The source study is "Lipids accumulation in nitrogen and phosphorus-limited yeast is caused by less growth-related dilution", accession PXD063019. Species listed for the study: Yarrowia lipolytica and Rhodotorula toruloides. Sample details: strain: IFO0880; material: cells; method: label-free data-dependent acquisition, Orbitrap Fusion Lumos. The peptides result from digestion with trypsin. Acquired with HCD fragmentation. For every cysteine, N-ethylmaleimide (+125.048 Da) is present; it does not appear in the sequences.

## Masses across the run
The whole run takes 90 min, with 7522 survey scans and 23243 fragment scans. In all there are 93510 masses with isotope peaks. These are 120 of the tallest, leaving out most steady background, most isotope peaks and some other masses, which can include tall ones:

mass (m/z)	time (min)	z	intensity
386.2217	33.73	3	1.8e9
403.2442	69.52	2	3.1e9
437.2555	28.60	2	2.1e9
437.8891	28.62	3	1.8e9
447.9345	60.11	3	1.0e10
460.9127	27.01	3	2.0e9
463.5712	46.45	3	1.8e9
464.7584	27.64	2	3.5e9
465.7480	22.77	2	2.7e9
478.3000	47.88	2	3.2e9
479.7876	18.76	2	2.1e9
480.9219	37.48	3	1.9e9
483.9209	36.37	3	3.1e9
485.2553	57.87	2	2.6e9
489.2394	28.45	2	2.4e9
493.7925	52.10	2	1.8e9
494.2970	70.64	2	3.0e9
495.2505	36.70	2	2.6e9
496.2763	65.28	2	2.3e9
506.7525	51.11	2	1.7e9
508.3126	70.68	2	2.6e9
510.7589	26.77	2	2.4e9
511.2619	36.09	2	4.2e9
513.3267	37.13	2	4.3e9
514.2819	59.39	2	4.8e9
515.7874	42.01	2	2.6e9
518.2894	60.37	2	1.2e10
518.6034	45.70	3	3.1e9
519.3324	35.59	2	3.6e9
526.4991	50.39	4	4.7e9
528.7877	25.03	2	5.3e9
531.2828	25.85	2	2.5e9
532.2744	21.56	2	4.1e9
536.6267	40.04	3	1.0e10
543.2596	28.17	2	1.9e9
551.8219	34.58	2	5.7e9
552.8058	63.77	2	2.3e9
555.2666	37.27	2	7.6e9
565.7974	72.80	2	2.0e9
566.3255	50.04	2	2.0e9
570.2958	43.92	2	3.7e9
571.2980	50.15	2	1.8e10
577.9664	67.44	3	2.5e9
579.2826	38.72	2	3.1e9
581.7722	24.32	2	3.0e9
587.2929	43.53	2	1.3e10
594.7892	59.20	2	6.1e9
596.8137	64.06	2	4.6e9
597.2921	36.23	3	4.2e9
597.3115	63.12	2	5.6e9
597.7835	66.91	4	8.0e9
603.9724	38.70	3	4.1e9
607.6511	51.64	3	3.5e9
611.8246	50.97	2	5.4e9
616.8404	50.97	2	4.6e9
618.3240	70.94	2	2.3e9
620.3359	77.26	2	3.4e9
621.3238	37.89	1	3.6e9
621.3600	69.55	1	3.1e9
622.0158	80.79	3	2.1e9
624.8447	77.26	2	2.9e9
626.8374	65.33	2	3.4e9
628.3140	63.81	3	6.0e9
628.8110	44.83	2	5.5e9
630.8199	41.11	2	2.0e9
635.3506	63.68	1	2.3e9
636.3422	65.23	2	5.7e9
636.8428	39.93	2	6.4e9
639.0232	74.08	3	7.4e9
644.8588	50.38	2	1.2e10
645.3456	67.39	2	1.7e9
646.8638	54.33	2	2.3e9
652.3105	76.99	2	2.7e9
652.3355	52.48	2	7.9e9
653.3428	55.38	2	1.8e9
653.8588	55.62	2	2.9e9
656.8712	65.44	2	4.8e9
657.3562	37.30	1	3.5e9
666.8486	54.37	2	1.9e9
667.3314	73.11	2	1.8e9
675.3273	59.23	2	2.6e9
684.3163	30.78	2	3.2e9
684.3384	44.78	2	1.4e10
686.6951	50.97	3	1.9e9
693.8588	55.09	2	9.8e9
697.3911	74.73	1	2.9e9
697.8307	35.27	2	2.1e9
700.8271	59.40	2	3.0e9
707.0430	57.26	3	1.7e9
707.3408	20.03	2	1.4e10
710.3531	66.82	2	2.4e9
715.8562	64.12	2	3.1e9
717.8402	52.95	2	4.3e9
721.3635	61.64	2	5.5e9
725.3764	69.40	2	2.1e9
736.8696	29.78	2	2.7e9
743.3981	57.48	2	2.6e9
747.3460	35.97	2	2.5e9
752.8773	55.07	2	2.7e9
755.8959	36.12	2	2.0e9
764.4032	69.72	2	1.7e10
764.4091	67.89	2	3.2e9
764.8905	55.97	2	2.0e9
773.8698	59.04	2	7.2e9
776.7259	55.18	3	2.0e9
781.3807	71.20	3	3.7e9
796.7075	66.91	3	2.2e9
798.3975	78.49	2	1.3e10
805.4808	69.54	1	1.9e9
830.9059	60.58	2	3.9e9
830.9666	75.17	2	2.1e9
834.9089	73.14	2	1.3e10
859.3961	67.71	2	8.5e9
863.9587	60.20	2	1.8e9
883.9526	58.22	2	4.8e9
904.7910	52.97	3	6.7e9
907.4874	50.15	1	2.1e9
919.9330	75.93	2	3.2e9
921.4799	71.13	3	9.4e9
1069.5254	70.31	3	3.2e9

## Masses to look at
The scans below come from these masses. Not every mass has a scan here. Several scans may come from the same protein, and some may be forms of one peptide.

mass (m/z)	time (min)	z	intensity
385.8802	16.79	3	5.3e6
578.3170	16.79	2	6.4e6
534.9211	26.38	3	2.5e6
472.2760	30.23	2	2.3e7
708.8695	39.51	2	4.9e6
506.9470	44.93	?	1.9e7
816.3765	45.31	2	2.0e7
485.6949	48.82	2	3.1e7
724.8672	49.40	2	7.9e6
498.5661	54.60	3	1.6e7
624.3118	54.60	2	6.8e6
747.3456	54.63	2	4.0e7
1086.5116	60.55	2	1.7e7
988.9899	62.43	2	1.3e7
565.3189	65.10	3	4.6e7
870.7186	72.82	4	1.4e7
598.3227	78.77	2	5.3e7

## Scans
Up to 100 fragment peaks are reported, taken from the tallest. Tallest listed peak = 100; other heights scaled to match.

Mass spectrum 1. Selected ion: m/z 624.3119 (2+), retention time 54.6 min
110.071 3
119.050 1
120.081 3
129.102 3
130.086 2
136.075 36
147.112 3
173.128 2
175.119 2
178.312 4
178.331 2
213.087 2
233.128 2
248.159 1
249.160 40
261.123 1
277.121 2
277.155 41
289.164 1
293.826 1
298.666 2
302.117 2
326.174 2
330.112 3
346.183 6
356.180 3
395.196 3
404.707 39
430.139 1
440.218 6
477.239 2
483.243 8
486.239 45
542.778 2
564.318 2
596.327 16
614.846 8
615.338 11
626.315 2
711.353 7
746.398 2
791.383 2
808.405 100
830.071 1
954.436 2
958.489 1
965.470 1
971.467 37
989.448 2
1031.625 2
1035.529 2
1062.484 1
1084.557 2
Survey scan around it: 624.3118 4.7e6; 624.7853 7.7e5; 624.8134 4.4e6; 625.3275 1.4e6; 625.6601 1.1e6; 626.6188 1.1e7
Peak labels:
immonium H	110.071
immonium Y	136.075
y1	175.119
internal PD	213.087
internal YP-CO	233.128
a2	249.160
internal YP	261.123
b2	277.155
y2	289.164
y5^2	298.666
y3	346.183
y6^2	356.180
y7^2	404.707
b3	440.218
y4	483.243
y8^2	486.239
y9^2	542.778
y5	596.327
y6	711.353
y7-NH3	791.383
y7	808.405
y8-NH3	954.436
y8	971.467
y9	1084.557
Best match: YLYPDLHGNR
Confidence: near certain, 99%
From: BY PROTMAP: gi|472584610|gb|EMS22196.1| protein of carbohydrate kinase, FGGY type family [Rhodosporidium toruloides NP11] gi|647399283|emb|CDR43850.1| RHTO0S08e07008g1_1 [Rhodosporidium toruloides] (FGENESH: predicted gene_5.543, A0A0K3CEY9)

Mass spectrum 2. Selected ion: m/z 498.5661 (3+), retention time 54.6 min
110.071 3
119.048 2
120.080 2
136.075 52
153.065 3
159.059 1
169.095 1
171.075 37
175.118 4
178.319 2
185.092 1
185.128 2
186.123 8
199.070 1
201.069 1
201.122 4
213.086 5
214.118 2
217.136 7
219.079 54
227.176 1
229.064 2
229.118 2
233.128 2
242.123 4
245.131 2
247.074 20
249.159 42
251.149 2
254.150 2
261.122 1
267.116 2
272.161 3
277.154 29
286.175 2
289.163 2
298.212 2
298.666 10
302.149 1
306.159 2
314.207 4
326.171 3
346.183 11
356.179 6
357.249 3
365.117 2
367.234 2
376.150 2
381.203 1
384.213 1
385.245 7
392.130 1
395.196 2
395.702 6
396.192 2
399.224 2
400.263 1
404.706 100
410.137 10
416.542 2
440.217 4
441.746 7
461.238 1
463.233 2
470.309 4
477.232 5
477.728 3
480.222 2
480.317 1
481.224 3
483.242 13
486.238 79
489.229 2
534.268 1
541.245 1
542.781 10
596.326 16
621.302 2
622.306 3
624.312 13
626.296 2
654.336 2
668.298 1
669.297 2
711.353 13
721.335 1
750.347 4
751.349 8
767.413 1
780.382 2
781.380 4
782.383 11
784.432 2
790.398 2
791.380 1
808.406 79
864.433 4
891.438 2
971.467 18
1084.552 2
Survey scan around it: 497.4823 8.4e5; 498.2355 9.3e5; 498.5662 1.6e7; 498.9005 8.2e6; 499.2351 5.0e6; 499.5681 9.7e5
Relative to scan 1, this peptide measures about 246.07 Da heavier. The two peak together, so the shorter may have broken off the longer in the ion source. The peaks in common include that scan's y6, y6^2, y7, y7^2, y8, y8^2, y9 and y9^2.
Peak labels:
immonium H	110.071
immonium Y	136.075
y1	175.118
internal PD-CO	185.092
internal DL-CO	201.122
internal PD	213.086
a2	219.079
b2-H2O	229.064
internal DL	229.118
internal YP-CO	233.128
y4^2	242.123
b2	247.074
internal YL-CO	249.159
internal LH	251.149
internal YP	261.122
internal YL	277.154
y2	289.163
y5^2	298.666
internal PDL	326.171
y3	346.183
y6^2	356.179
internal YPD	376.150
b3-H2O	392.130
y7-H2O^2	395.702
y7-NH3^2	396.192
y7^2	404.706
b3	410.137
y10^3	416.542
internal YLY	440.217
y8-H2O^2	477.232
y8-NH3^2	477.728
y4	483.242
y8^2	486.238
y9-NH3^2	534.268
y9^2	542.781
y5	596.326
y10^2	624.312
y6	711.353
y7-H2O	790.398
y7-NH3	791.380
y7	808.406
y8	971.467
y9	1084.552
Best match: DMYLYPDLHGNR
Confidence: near certain, 99%
From: BY PROTMAP: gi|472584610|gb|EMS22196.1| protein of carbohydrate kinase, FGGY type family [Rhodosporidium toruloides NP11] gi|647399283|emb|CDR43850.1| RHTO0S08e07008g1_1 [Rhodosporidium toruloides] (FGENESH: predicted gene_5.543, A0A0K3CEY9)

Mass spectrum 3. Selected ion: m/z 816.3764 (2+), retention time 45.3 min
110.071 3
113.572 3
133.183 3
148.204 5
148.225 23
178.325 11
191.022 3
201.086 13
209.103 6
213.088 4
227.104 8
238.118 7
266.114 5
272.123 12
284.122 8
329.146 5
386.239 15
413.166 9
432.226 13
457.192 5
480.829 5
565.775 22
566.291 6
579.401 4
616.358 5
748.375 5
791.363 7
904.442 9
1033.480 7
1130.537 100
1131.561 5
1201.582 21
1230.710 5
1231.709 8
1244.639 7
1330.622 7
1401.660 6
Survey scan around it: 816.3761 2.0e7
Peak labels:
internal AE	201.086
b2-H2O	213.088
internal PE	227.104
internal AEA	272.123
b3-H2O	284.122
b4-H2O	413.166
y4	432.226
y10^2	565.775
y7	791.363
y8	904.442
y9	1033.480
y10	1130.537
y11	1201.582
y12	1330.622
y13	1401.660
Best match: ETAEAPELETEGPMK
Confidence: near certain, 99%
From: BY PROTMAP: gi|342320357|gb|EGU12298.1| Proteophosphoglycan 5 [Rhodotorula glutinis ATCC 204091] (FGENESH: predicted gene_18.66, A0A0K3CPJ8)

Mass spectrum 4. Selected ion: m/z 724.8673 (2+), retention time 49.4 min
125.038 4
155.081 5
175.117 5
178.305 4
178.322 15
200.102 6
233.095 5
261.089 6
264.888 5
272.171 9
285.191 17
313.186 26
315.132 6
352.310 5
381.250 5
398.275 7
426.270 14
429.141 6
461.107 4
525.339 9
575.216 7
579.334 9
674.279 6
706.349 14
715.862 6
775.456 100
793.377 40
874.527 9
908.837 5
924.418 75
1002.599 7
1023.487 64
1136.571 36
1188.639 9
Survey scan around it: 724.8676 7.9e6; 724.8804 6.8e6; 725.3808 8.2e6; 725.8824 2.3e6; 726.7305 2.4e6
Peak labels: none made
Best match: unknown
Several fragments fit a peptide of similar m/z: AGAILVMSTSGNTAR [z=2] - y1 175.117, b3 200.102, b4 313.186, b5 426.270, b6 525.339, y7 706.349, y8 793.377, y9 924.418, y10 1023.487, y11 1136.571

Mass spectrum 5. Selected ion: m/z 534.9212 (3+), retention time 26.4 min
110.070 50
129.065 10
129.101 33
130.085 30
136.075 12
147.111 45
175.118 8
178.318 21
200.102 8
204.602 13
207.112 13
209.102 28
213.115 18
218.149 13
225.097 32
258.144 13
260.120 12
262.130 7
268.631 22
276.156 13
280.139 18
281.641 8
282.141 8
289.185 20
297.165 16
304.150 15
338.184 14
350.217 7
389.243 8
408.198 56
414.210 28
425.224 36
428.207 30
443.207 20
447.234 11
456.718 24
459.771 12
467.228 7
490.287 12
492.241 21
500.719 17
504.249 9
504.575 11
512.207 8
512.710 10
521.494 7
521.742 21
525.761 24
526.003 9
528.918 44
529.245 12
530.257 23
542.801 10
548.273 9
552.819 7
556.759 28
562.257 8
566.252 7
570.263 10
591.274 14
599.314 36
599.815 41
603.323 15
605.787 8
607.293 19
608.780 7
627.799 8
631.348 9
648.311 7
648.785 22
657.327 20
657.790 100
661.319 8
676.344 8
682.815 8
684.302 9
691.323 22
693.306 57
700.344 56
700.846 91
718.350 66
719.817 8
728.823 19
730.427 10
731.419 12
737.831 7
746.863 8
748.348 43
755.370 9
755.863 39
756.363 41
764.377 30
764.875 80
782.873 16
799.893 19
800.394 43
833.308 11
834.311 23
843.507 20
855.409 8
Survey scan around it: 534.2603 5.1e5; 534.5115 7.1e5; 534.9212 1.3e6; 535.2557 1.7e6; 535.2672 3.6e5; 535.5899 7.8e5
Peak labels:
immonium H	110.070
y1-H2O	129.101
y1-NH3	130.085
y1	147.111
y2	218.149
y3	289.185
b7^2	428.207
y9^2	443.207
b8^2	456.718
b9^2	492.241
y10^2	500.719
precursor-H2O^3	528.918
precursor-NH3^3	529.245
b10^2	556.759
b11-H2O^2	591.274
b5	603.323
b12-H2O^2	648.785
b12^2	657.790
b13-H2O^2	684.302
y7	691.323
b13^2	693.306
b6-H2O	700.344
b6	718.350
b14-H2O^2	719.817
b14^2	728.823
y8	748.348
b7	855.409
Best match: RFGLEDHGAESDAAK
Confidence: near certain, 99%
From: Nicotinate phosphoribosyltransferase (FGENESH: predicted gene_12.200, A0A0K3CKI7)
Looks chimeric with: HAAQQAQSDIRDHADTLEK [z=4] - b2 209.102, y2 276.156, b3 280.139, b4 408.198, y4 490.287, b6 607.293, y6 676.344

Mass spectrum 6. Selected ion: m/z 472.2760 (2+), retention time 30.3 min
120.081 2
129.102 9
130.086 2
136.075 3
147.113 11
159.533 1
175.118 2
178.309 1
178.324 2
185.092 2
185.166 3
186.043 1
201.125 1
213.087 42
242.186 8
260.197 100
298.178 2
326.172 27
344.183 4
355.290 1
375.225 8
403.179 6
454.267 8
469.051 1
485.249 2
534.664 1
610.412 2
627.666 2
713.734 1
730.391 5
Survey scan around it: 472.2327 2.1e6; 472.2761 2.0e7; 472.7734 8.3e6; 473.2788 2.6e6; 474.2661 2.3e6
Peak labels: none made
Best match: none found

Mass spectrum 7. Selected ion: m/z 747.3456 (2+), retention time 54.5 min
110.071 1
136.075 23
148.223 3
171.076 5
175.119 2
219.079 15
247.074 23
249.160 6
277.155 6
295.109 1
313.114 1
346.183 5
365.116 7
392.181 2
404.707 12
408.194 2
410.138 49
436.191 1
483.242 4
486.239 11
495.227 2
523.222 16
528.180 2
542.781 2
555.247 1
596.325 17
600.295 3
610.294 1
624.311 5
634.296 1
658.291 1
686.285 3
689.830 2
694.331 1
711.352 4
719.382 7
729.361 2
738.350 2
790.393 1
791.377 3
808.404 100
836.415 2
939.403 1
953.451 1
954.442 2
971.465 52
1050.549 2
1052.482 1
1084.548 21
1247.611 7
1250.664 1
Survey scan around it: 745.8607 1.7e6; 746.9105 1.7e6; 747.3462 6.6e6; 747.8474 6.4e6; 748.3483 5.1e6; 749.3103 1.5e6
The same neutral mass as scan 2, at another charge and at about the same time. The peaks in common include that scan's y6, y7, y7^2, y8, y8^2, y9, y9^2 and y10^2.
Peak labels:
immonium H	110.071
immonium Y	136.075
y1	175.119
a2	219.079
b2	247.074
internal YL-CO	249.160
internal YL	277.155
internal MY	295.109
y3	346.183
y7^2	404.707
internal MYL	408.194
b3	410.138
y4	483.242
y8^2	486.239
a4	495.227
b4	523.222
y9^2	542.781
y5	596.325
y10^2	624.311
internal PDLHGN	634.296
a5	658.291
b5	686.285
y11^2	689.830
y6-NH3	694.331
y6	711.352
y7-H2O	790.393
y7-NH3	791.377
y7	808.404
y8-H2O	953.451
y8-NH3	954.442
y8	971.465
y9	1084.548
y10	1247.611
Best match: DMYLYPDLHGNR
Confidence: near certain, 99%
From: BY PROTMAP: gi|472584610|gb|EMS22196.1| protein of carbohydrate kinase, FGGY type family [Rhodosporidium toruloides NP11] gi|647399283|emb|CDR43850.1| RHTO0S08e07008g1_1 [Rhodosporidium toruloides] (FGENESH: predicted gene_5.543, A0A0K3CEY9)

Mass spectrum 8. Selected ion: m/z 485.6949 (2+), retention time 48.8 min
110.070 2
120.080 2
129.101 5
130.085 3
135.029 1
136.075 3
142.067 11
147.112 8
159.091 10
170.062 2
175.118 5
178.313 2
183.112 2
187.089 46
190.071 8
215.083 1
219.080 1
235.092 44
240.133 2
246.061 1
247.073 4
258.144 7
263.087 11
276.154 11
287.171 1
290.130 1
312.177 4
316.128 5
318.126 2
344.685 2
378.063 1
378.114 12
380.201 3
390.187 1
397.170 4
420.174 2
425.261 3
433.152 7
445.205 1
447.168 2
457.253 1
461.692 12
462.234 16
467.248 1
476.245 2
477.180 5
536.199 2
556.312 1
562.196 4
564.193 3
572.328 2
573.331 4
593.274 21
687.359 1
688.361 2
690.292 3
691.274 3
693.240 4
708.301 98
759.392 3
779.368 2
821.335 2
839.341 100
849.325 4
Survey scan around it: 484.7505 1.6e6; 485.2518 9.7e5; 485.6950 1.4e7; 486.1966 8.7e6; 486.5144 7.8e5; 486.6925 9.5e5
Peak labels:
y1-H2O	129.101
y1-NH3	130.085
y1	147.112
immonium W	159.091
internal MD-CO	219.080
a2	235.092
internal MD	247.073
y2-H2O	258.144
b2	263.087
y2	276.154
internal MW-CO	290.130
internal WE	316.128
internal MW	318.126
b3	378.114
y6^2	420.174
internal DMW	433.152
y3-NH3	445.205
internal MWE	447.168
y3	462.234
precursor-NH3^2	477.180
internal DMWE	562.196
internal MDMW	564.193
y4	593.274
y5-H2O	690.292
y5-NH3	691.274
y5	708.301
y6-H2O	821.335
y6	839.341
Best match: MMDMWEK
Confidence: near certain, 99%
From: Nicotinate phosphoribosyltransferase (FGENESH: predicted gene_12.200, A0A0K3CKI7)

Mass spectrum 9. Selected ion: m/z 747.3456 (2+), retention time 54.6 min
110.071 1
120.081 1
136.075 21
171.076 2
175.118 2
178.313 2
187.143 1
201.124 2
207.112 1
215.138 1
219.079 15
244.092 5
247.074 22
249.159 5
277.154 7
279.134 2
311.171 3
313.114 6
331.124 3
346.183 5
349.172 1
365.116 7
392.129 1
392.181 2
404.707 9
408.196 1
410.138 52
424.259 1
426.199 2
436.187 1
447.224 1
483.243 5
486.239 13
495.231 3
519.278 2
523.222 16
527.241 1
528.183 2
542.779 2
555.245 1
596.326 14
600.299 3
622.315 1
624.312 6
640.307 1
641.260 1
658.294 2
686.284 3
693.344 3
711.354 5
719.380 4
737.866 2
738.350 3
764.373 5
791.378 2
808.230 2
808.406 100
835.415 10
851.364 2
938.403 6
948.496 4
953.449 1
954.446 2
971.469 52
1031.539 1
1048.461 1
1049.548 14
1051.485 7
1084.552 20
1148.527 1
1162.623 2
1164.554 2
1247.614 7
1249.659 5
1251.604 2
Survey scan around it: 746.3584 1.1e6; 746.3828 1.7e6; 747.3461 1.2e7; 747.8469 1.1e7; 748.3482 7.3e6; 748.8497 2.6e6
Same precursor as scan 7 and at about the same time. Recurring here: scan 7's y7, y7^2, y8, y8^2, y9, y9^2, y10 and y10^2.
Peak labels:
immonium H	110.071
immonium Y	136.075
y1	175.118
a2	219.079
b2	247.074
internal YL-CO	249.159
internal YL	277.154
y3	346.183
b3-H2O	392.129
y7^2	404.707
internal MYL	408.196
b3	410.138
y4	483.243
y8^2	486.239
a4	495.231
b4	523.222
y9^2	542.779
y5	596.326
y10^2	624.312
a5	658.294
b5	686.284
y6-H2O	693.344
y6	711.354
y7-NH3	791.378
y7	808.406
y8-NH3	954.446
y8	971.469
y9	1084.552
y10	1247.614
Best match: DMYLYPDLHGNR
Confidence: near certain, 99%
From: BY PROTMAP: gi|472584610|gb|EMS22196.1| protein of carbohydrate kinase, FGGY type family [Rhodosporidium toruloides NP11] gi|647399283|emb|CDR43850.1| RHTO0S08e07008g1_1 [Rhodosporidium toruloides] (FGENESH: predicted gene_5.543, A0A0K3CEY9)

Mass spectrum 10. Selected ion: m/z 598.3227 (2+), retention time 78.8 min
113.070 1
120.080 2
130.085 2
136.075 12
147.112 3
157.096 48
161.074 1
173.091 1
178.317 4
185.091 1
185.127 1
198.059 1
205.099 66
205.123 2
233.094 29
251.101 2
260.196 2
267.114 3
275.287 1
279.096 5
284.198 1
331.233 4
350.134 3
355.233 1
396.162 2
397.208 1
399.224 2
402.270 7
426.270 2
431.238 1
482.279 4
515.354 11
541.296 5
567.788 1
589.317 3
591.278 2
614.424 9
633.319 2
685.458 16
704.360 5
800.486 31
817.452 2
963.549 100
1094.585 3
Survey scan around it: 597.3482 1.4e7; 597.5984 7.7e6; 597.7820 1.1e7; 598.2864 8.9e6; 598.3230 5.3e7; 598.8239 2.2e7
Peak labels:
y1-NH3	130.085
immonium Y	136.075
y1	147.112
internal LA	185.127
a2	205.099
b2	233.094
internal YD-CO	251.101
y2	260.196
internal YD	279.096
internal AVL	284.198
y3	331.233
internal YDA	350.134
internal AVLA	355.233
b3	396.162
internal DAVL	399.224
y4	402.270
y9^2	482.279
y5	515.354
precursor-H2O^2	589.317
y6	614.424
y7	685.458
y8	800.486
y9	963.549
y10	1094.585
Best match: TMYDAVLAAIK
Confidence: near certain, 99%
From: Nicotinate phosphoribosyltransferase (FGENESH: predicted gene_12.200, A0A0K3CKI7)

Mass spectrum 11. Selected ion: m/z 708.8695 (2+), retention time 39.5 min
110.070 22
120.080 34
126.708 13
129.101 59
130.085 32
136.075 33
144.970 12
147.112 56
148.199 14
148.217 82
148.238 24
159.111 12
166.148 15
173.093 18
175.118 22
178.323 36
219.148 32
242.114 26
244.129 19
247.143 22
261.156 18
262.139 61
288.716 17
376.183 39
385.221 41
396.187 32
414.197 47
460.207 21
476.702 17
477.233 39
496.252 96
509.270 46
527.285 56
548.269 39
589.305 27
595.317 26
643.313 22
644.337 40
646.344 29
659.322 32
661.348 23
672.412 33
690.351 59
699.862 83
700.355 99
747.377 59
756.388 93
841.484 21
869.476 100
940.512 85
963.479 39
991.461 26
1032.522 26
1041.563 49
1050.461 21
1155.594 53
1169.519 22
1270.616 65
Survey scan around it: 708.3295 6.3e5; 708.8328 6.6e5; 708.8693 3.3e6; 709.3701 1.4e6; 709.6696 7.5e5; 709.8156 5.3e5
Peak labels:
y1-H2O	129.101
y1-NH3	130.085
y1	147.112
internal AT	173.093
y2-H2O	244.129
y2	262.139
y3	376.183
b3	385.221
y4-NH3	460.207
y4	477.233
b4-H2O	496.252
y5	548.269
b5	643.313
y6-NH3	644.337
y6	661.348
precursor-H2O^2	699.862
precursor-NH3^2	700.355
b6	756.388
a7	841.484
b7	869.476
b8	940.512
y9	1032.522
b9	1041.563
b10	1155.594
b11	1270.616
Best match: RLDEEIIATNDK
Confidence: near certain, 99%
From: BY PROTMAP: gi|342320357|gb|EGU12298.1| Proteophosphoglycan 5 [Rhodotorula glutinis ATCC 204091] (FGENESH: predicted gene_18.66, A0A0K3CPJ8)

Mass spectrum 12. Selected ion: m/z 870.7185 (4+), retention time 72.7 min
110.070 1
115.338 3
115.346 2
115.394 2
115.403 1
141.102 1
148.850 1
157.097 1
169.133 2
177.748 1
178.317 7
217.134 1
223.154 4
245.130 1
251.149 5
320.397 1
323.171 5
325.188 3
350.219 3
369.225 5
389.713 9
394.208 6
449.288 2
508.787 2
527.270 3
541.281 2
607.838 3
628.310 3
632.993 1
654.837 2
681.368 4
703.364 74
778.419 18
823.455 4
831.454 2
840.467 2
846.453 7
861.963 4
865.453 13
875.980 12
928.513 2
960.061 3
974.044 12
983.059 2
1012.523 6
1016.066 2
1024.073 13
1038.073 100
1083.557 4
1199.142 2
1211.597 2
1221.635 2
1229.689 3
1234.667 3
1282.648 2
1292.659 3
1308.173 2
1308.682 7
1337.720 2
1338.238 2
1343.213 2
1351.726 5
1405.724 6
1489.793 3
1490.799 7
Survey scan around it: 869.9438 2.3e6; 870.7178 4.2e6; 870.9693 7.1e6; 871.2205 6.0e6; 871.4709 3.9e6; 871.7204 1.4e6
Peak labels:
internal QPP	323.171
internal PVQ	325.188
y3	369.225
y7^2	389.713
internal PPQA	394.208
b9^2	508.787
b11^2	607.838
internal PPQAFS	628.310
y12^2	654.837
y6	681.368
y13^2	703.364
y7	778.419
b24^3	823.455
b16-H2O^2	831.454
b16^2	840.467
b7	846.453
y8	865.453
b17^2	875.980
b19^2	974.044
y9	1012.523
b20^2	1038.073
y10	1083.557
b23^2	1199.142
b24^2	1234.667
y12	1308.682
b26-NH3^2	1343.213
b26^2	1351.726
y13	1405.724
Best match: RRVFATDGLPTPPIASAPVQPPQAFSPPSQPPR
Confidence: very likely, 90%
From: BY PROTMAP: gi|342320357|gb|EGU12298.1| Proteophosphoglycan 5 [Rhodotorula glutinis ATCC 204091] (FGENESH: predicted gene_18.66, A0A0K3CPJ8)

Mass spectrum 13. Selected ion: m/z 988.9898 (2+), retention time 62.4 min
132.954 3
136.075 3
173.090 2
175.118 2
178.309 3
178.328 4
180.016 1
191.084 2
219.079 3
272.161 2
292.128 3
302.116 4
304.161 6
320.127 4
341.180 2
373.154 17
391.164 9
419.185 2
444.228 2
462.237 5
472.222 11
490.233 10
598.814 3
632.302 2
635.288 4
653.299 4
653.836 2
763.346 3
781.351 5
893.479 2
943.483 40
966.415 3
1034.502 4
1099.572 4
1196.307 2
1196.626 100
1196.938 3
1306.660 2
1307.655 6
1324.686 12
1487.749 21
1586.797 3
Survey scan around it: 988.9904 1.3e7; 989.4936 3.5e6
Peak labels: none made
Best match: not identified

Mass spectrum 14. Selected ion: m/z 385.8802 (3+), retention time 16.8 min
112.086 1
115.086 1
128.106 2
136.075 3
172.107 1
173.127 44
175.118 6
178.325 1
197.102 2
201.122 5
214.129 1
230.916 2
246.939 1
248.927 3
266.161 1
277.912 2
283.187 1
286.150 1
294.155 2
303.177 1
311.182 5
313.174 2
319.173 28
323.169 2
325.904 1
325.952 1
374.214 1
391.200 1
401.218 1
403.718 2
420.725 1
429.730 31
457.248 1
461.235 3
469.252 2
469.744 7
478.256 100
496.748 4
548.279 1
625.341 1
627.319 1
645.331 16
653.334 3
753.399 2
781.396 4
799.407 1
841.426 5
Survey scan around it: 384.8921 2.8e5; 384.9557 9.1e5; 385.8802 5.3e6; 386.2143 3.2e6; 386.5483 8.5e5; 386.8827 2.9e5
Peak labels:
immonium R-NH3	112.086
a2	173.127
y1	175.118
b2	201.122
internal GR	214.129
y2-NH3	286.150
y2	303.177
internal PGR	311.182
y9^3	319.173
y6^2	323.169
y3	374.214
y7^2	401.218
y8-H2O^2	420.725
y8^2	429.730
y9-H2O^2	469.252
y9-NH3^2	469.744
y9^2	478.256
y5	548.279
y6-H2O	627.319
y6	645.331
y8-NH3	841.426
Best match: SLPGRPSSAQR
Confidence: very likely, 95%
From: BY PROTMAP: gi|342320357|gb|EGU12298.1| Proteophosphoglycan 5 [Rhodotorula glutinis ATCC 204091] (FGENESH: predicted gene_18.66, A0A0K3CPJ8)

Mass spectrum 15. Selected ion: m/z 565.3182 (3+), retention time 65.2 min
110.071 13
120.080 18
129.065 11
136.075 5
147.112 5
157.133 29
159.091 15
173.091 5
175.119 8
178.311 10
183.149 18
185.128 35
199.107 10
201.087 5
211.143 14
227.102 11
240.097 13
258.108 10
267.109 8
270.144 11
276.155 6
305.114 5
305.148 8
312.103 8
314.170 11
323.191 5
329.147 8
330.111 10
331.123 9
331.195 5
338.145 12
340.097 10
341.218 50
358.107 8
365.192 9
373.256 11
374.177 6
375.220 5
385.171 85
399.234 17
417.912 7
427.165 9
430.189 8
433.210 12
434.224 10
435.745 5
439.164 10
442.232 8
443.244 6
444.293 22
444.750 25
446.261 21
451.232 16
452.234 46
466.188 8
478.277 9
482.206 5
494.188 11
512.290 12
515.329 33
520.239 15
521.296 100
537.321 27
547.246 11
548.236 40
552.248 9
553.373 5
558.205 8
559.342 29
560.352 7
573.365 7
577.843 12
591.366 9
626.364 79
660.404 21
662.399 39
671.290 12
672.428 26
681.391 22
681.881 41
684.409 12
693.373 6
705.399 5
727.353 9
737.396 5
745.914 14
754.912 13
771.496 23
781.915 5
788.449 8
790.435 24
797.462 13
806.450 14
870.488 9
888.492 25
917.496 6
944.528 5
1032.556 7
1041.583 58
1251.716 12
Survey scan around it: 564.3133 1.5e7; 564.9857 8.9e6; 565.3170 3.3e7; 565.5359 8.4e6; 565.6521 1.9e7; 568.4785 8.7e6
Peak labels:
immonium H	110.071
immonium F	120.080
y1	175.119
y6-NH3^2	323.191
b3	365.192
y3	373.256
y8-H2O^2	435.745
y4	444.293
y8^2	444.750
b4	478.277
y5	515.329
b5	591.366
y6	662.399
b6	705.399
b7-H2O	788.449
b7	806.450
y8-H2O	870.488
y8	888.492
b9	1032.556
Best match: LNHLLNTPEFAAVVR
Confidence: near certain, 98%
From: BY PROTMAP: gi|472587222|gb|EMS24721.1| heat shock transcription factor [Rhodosporidium toruloides NP11] gi|647401146|emb|CDR47179.1| RHTO0S14e00298g1_1 [Rhodosporidium toruloides] (FGENESH: predicted gene_2.510, A0A0K3CAB8)
Looks chimeric with: LAEQPLPFHSTLLAR [z=3] - b2 185.128, b3 314.170, b4 442.232, y6 660.404, y7 797.462, y8 944.528, y9 1041.583, y11 1251.716

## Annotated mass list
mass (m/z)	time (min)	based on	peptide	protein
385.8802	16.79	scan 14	SLPGRPSSAQR	BY PROTMAP: gi|342320357|gb|EGU12298.1| Proteophosphoglycan 5 [Rhodotorula glutinis ATCC 204091] (A0A0K3CPJ8)
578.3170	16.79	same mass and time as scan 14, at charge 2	SLPGRPSSAQR	BY PROTMAP: gi|342320357|gb|EGU12298.1| Proteophosphoglycan 5 [Rhodotorula glutinis ATCC 204091] (A0A0K3CPJ8)
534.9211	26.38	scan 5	RFGLEDHGAESDAAK	Nicotinate phosphoribosyltransferase (A0A0K3CKI7)
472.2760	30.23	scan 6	unknown	-
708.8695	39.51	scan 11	RLDEEIIATNDK	BY PROTMAP: gi|342320357|gb|EGU12298.1| Proteophosphoglycan 5 [Rhodotorula glutinis ATCC 204091] (A0A0K3CPJ8)
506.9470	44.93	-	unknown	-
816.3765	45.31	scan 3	ETAEAPELETEGPMK	BY PROTMAP: gi|342320357|gb|EGU12298.1| Proteophosphoglycan 5 [Rhodotorula glutinis ATCC 204091] (A0A0K3CPJ8)
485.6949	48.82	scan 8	MMDMWEK	Nicotinate phosphoribosyltransferase (A0A0K3CKI7)
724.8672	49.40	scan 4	unknown	-
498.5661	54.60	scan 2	DMYLYPDLHGNR	BY PROTMAP: gi|472584610|gb|EMS22196.1| protein of carbohydrate kinase, FGGY type family [Rhodosporidium toruloides NP11] gi|647399283|emb|CDR43850.1| RHTO0S08e07008g1_1 [Rhodosporidium toruloides] (A0A0K3CEY9)
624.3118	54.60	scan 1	YLYPDLHGNR	BY PROTMAP: gi|472584610|gb|EMS22196.1| protein of carbohydrate kinase, FGGY type family [Rhodosporidium toruloides NP11] gi|647399283|emb|CDR43850.1| RHTO0S08e07008g1_1 [Rhodosporidium toruloides] (A0A0K3CEY9)
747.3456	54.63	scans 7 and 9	DMYLYPDLHGNR	BY PROTMAP: gi|472584610|gb|EMS22196.1| protein of carbohydrate kinase, FGGY type family [Rhodosporidium toruloides NP11] gi|647399283|emb|CDR43850.1| RHTO0S08e07008g1_1 [Rhodosporidium toruloides] (A0A0K3CEY9)
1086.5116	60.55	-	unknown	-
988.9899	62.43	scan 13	unknown	-
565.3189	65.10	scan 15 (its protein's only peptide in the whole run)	LNHLLNTPEFAAVVR	BY PROTMAP: gi|472587222|gb|EMS24721.1| heat shock transcription factor [Rhodosporidium toruloides NP11] gi|647401146|emb|CDR47179.1| RHTO0S14e00298g1_1 [Rhodosporidium toruloides] (A0A0K3CAB8) (rests on one peptide)
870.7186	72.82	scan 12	RRVFATDGLPTPPIASAPVQPPQAFSPPSQPPR	BY PROTMAP: gi|342320357|gb|EGU12298.1| Proteophosphoglycan 5 [Rhodotorula glutinis ATCC 204091] (A0A0K3CPJ8)
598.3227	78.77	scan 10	TMYDAVLAAIK	Nicotinate phosphoribosyltransferase (A0A0K3CKI7)

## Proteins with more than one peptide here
- Scans 1, 2, 7 and 9: 2 peptides of BY PROTMAP: gi|472584610|gb|EMS22196.1| protein of carbohydrate kinase, FGGY type family [Rhodosporidium toruloides NP11] gi|647399283|emb|CDR43850.1| RHTO0S08e07008g1_1 [Rhodosporidium toruloides] (FGENESH: predicted gene_5.543, A0A0K3CEY9). These scans cover residues 407-418 of its 600 residues.
- Scans 3, 11, 12 and 14: 4 peptides of BY PROTMAP: gi|342320357|gb|EGU12298.1| Proteophosphoglycan 5 [Rhodotorula glutinis ATCC 204091] (FGENESH: predicted gene_18.66, A0A0K3CPJ8). These scans cover residues 39-50, 1052-1084, 1134-1144 and 1728-1742 of its 3016 residues.
- Scans 5, 8 and 10: 3 peptides of Nicotinate phosphoribosyltransferase (FGENESH: predicted gene_12.200, A0A0K3CKI7). These scans cover residues 53-63, 261-267 and 435-449 of its 454 residues.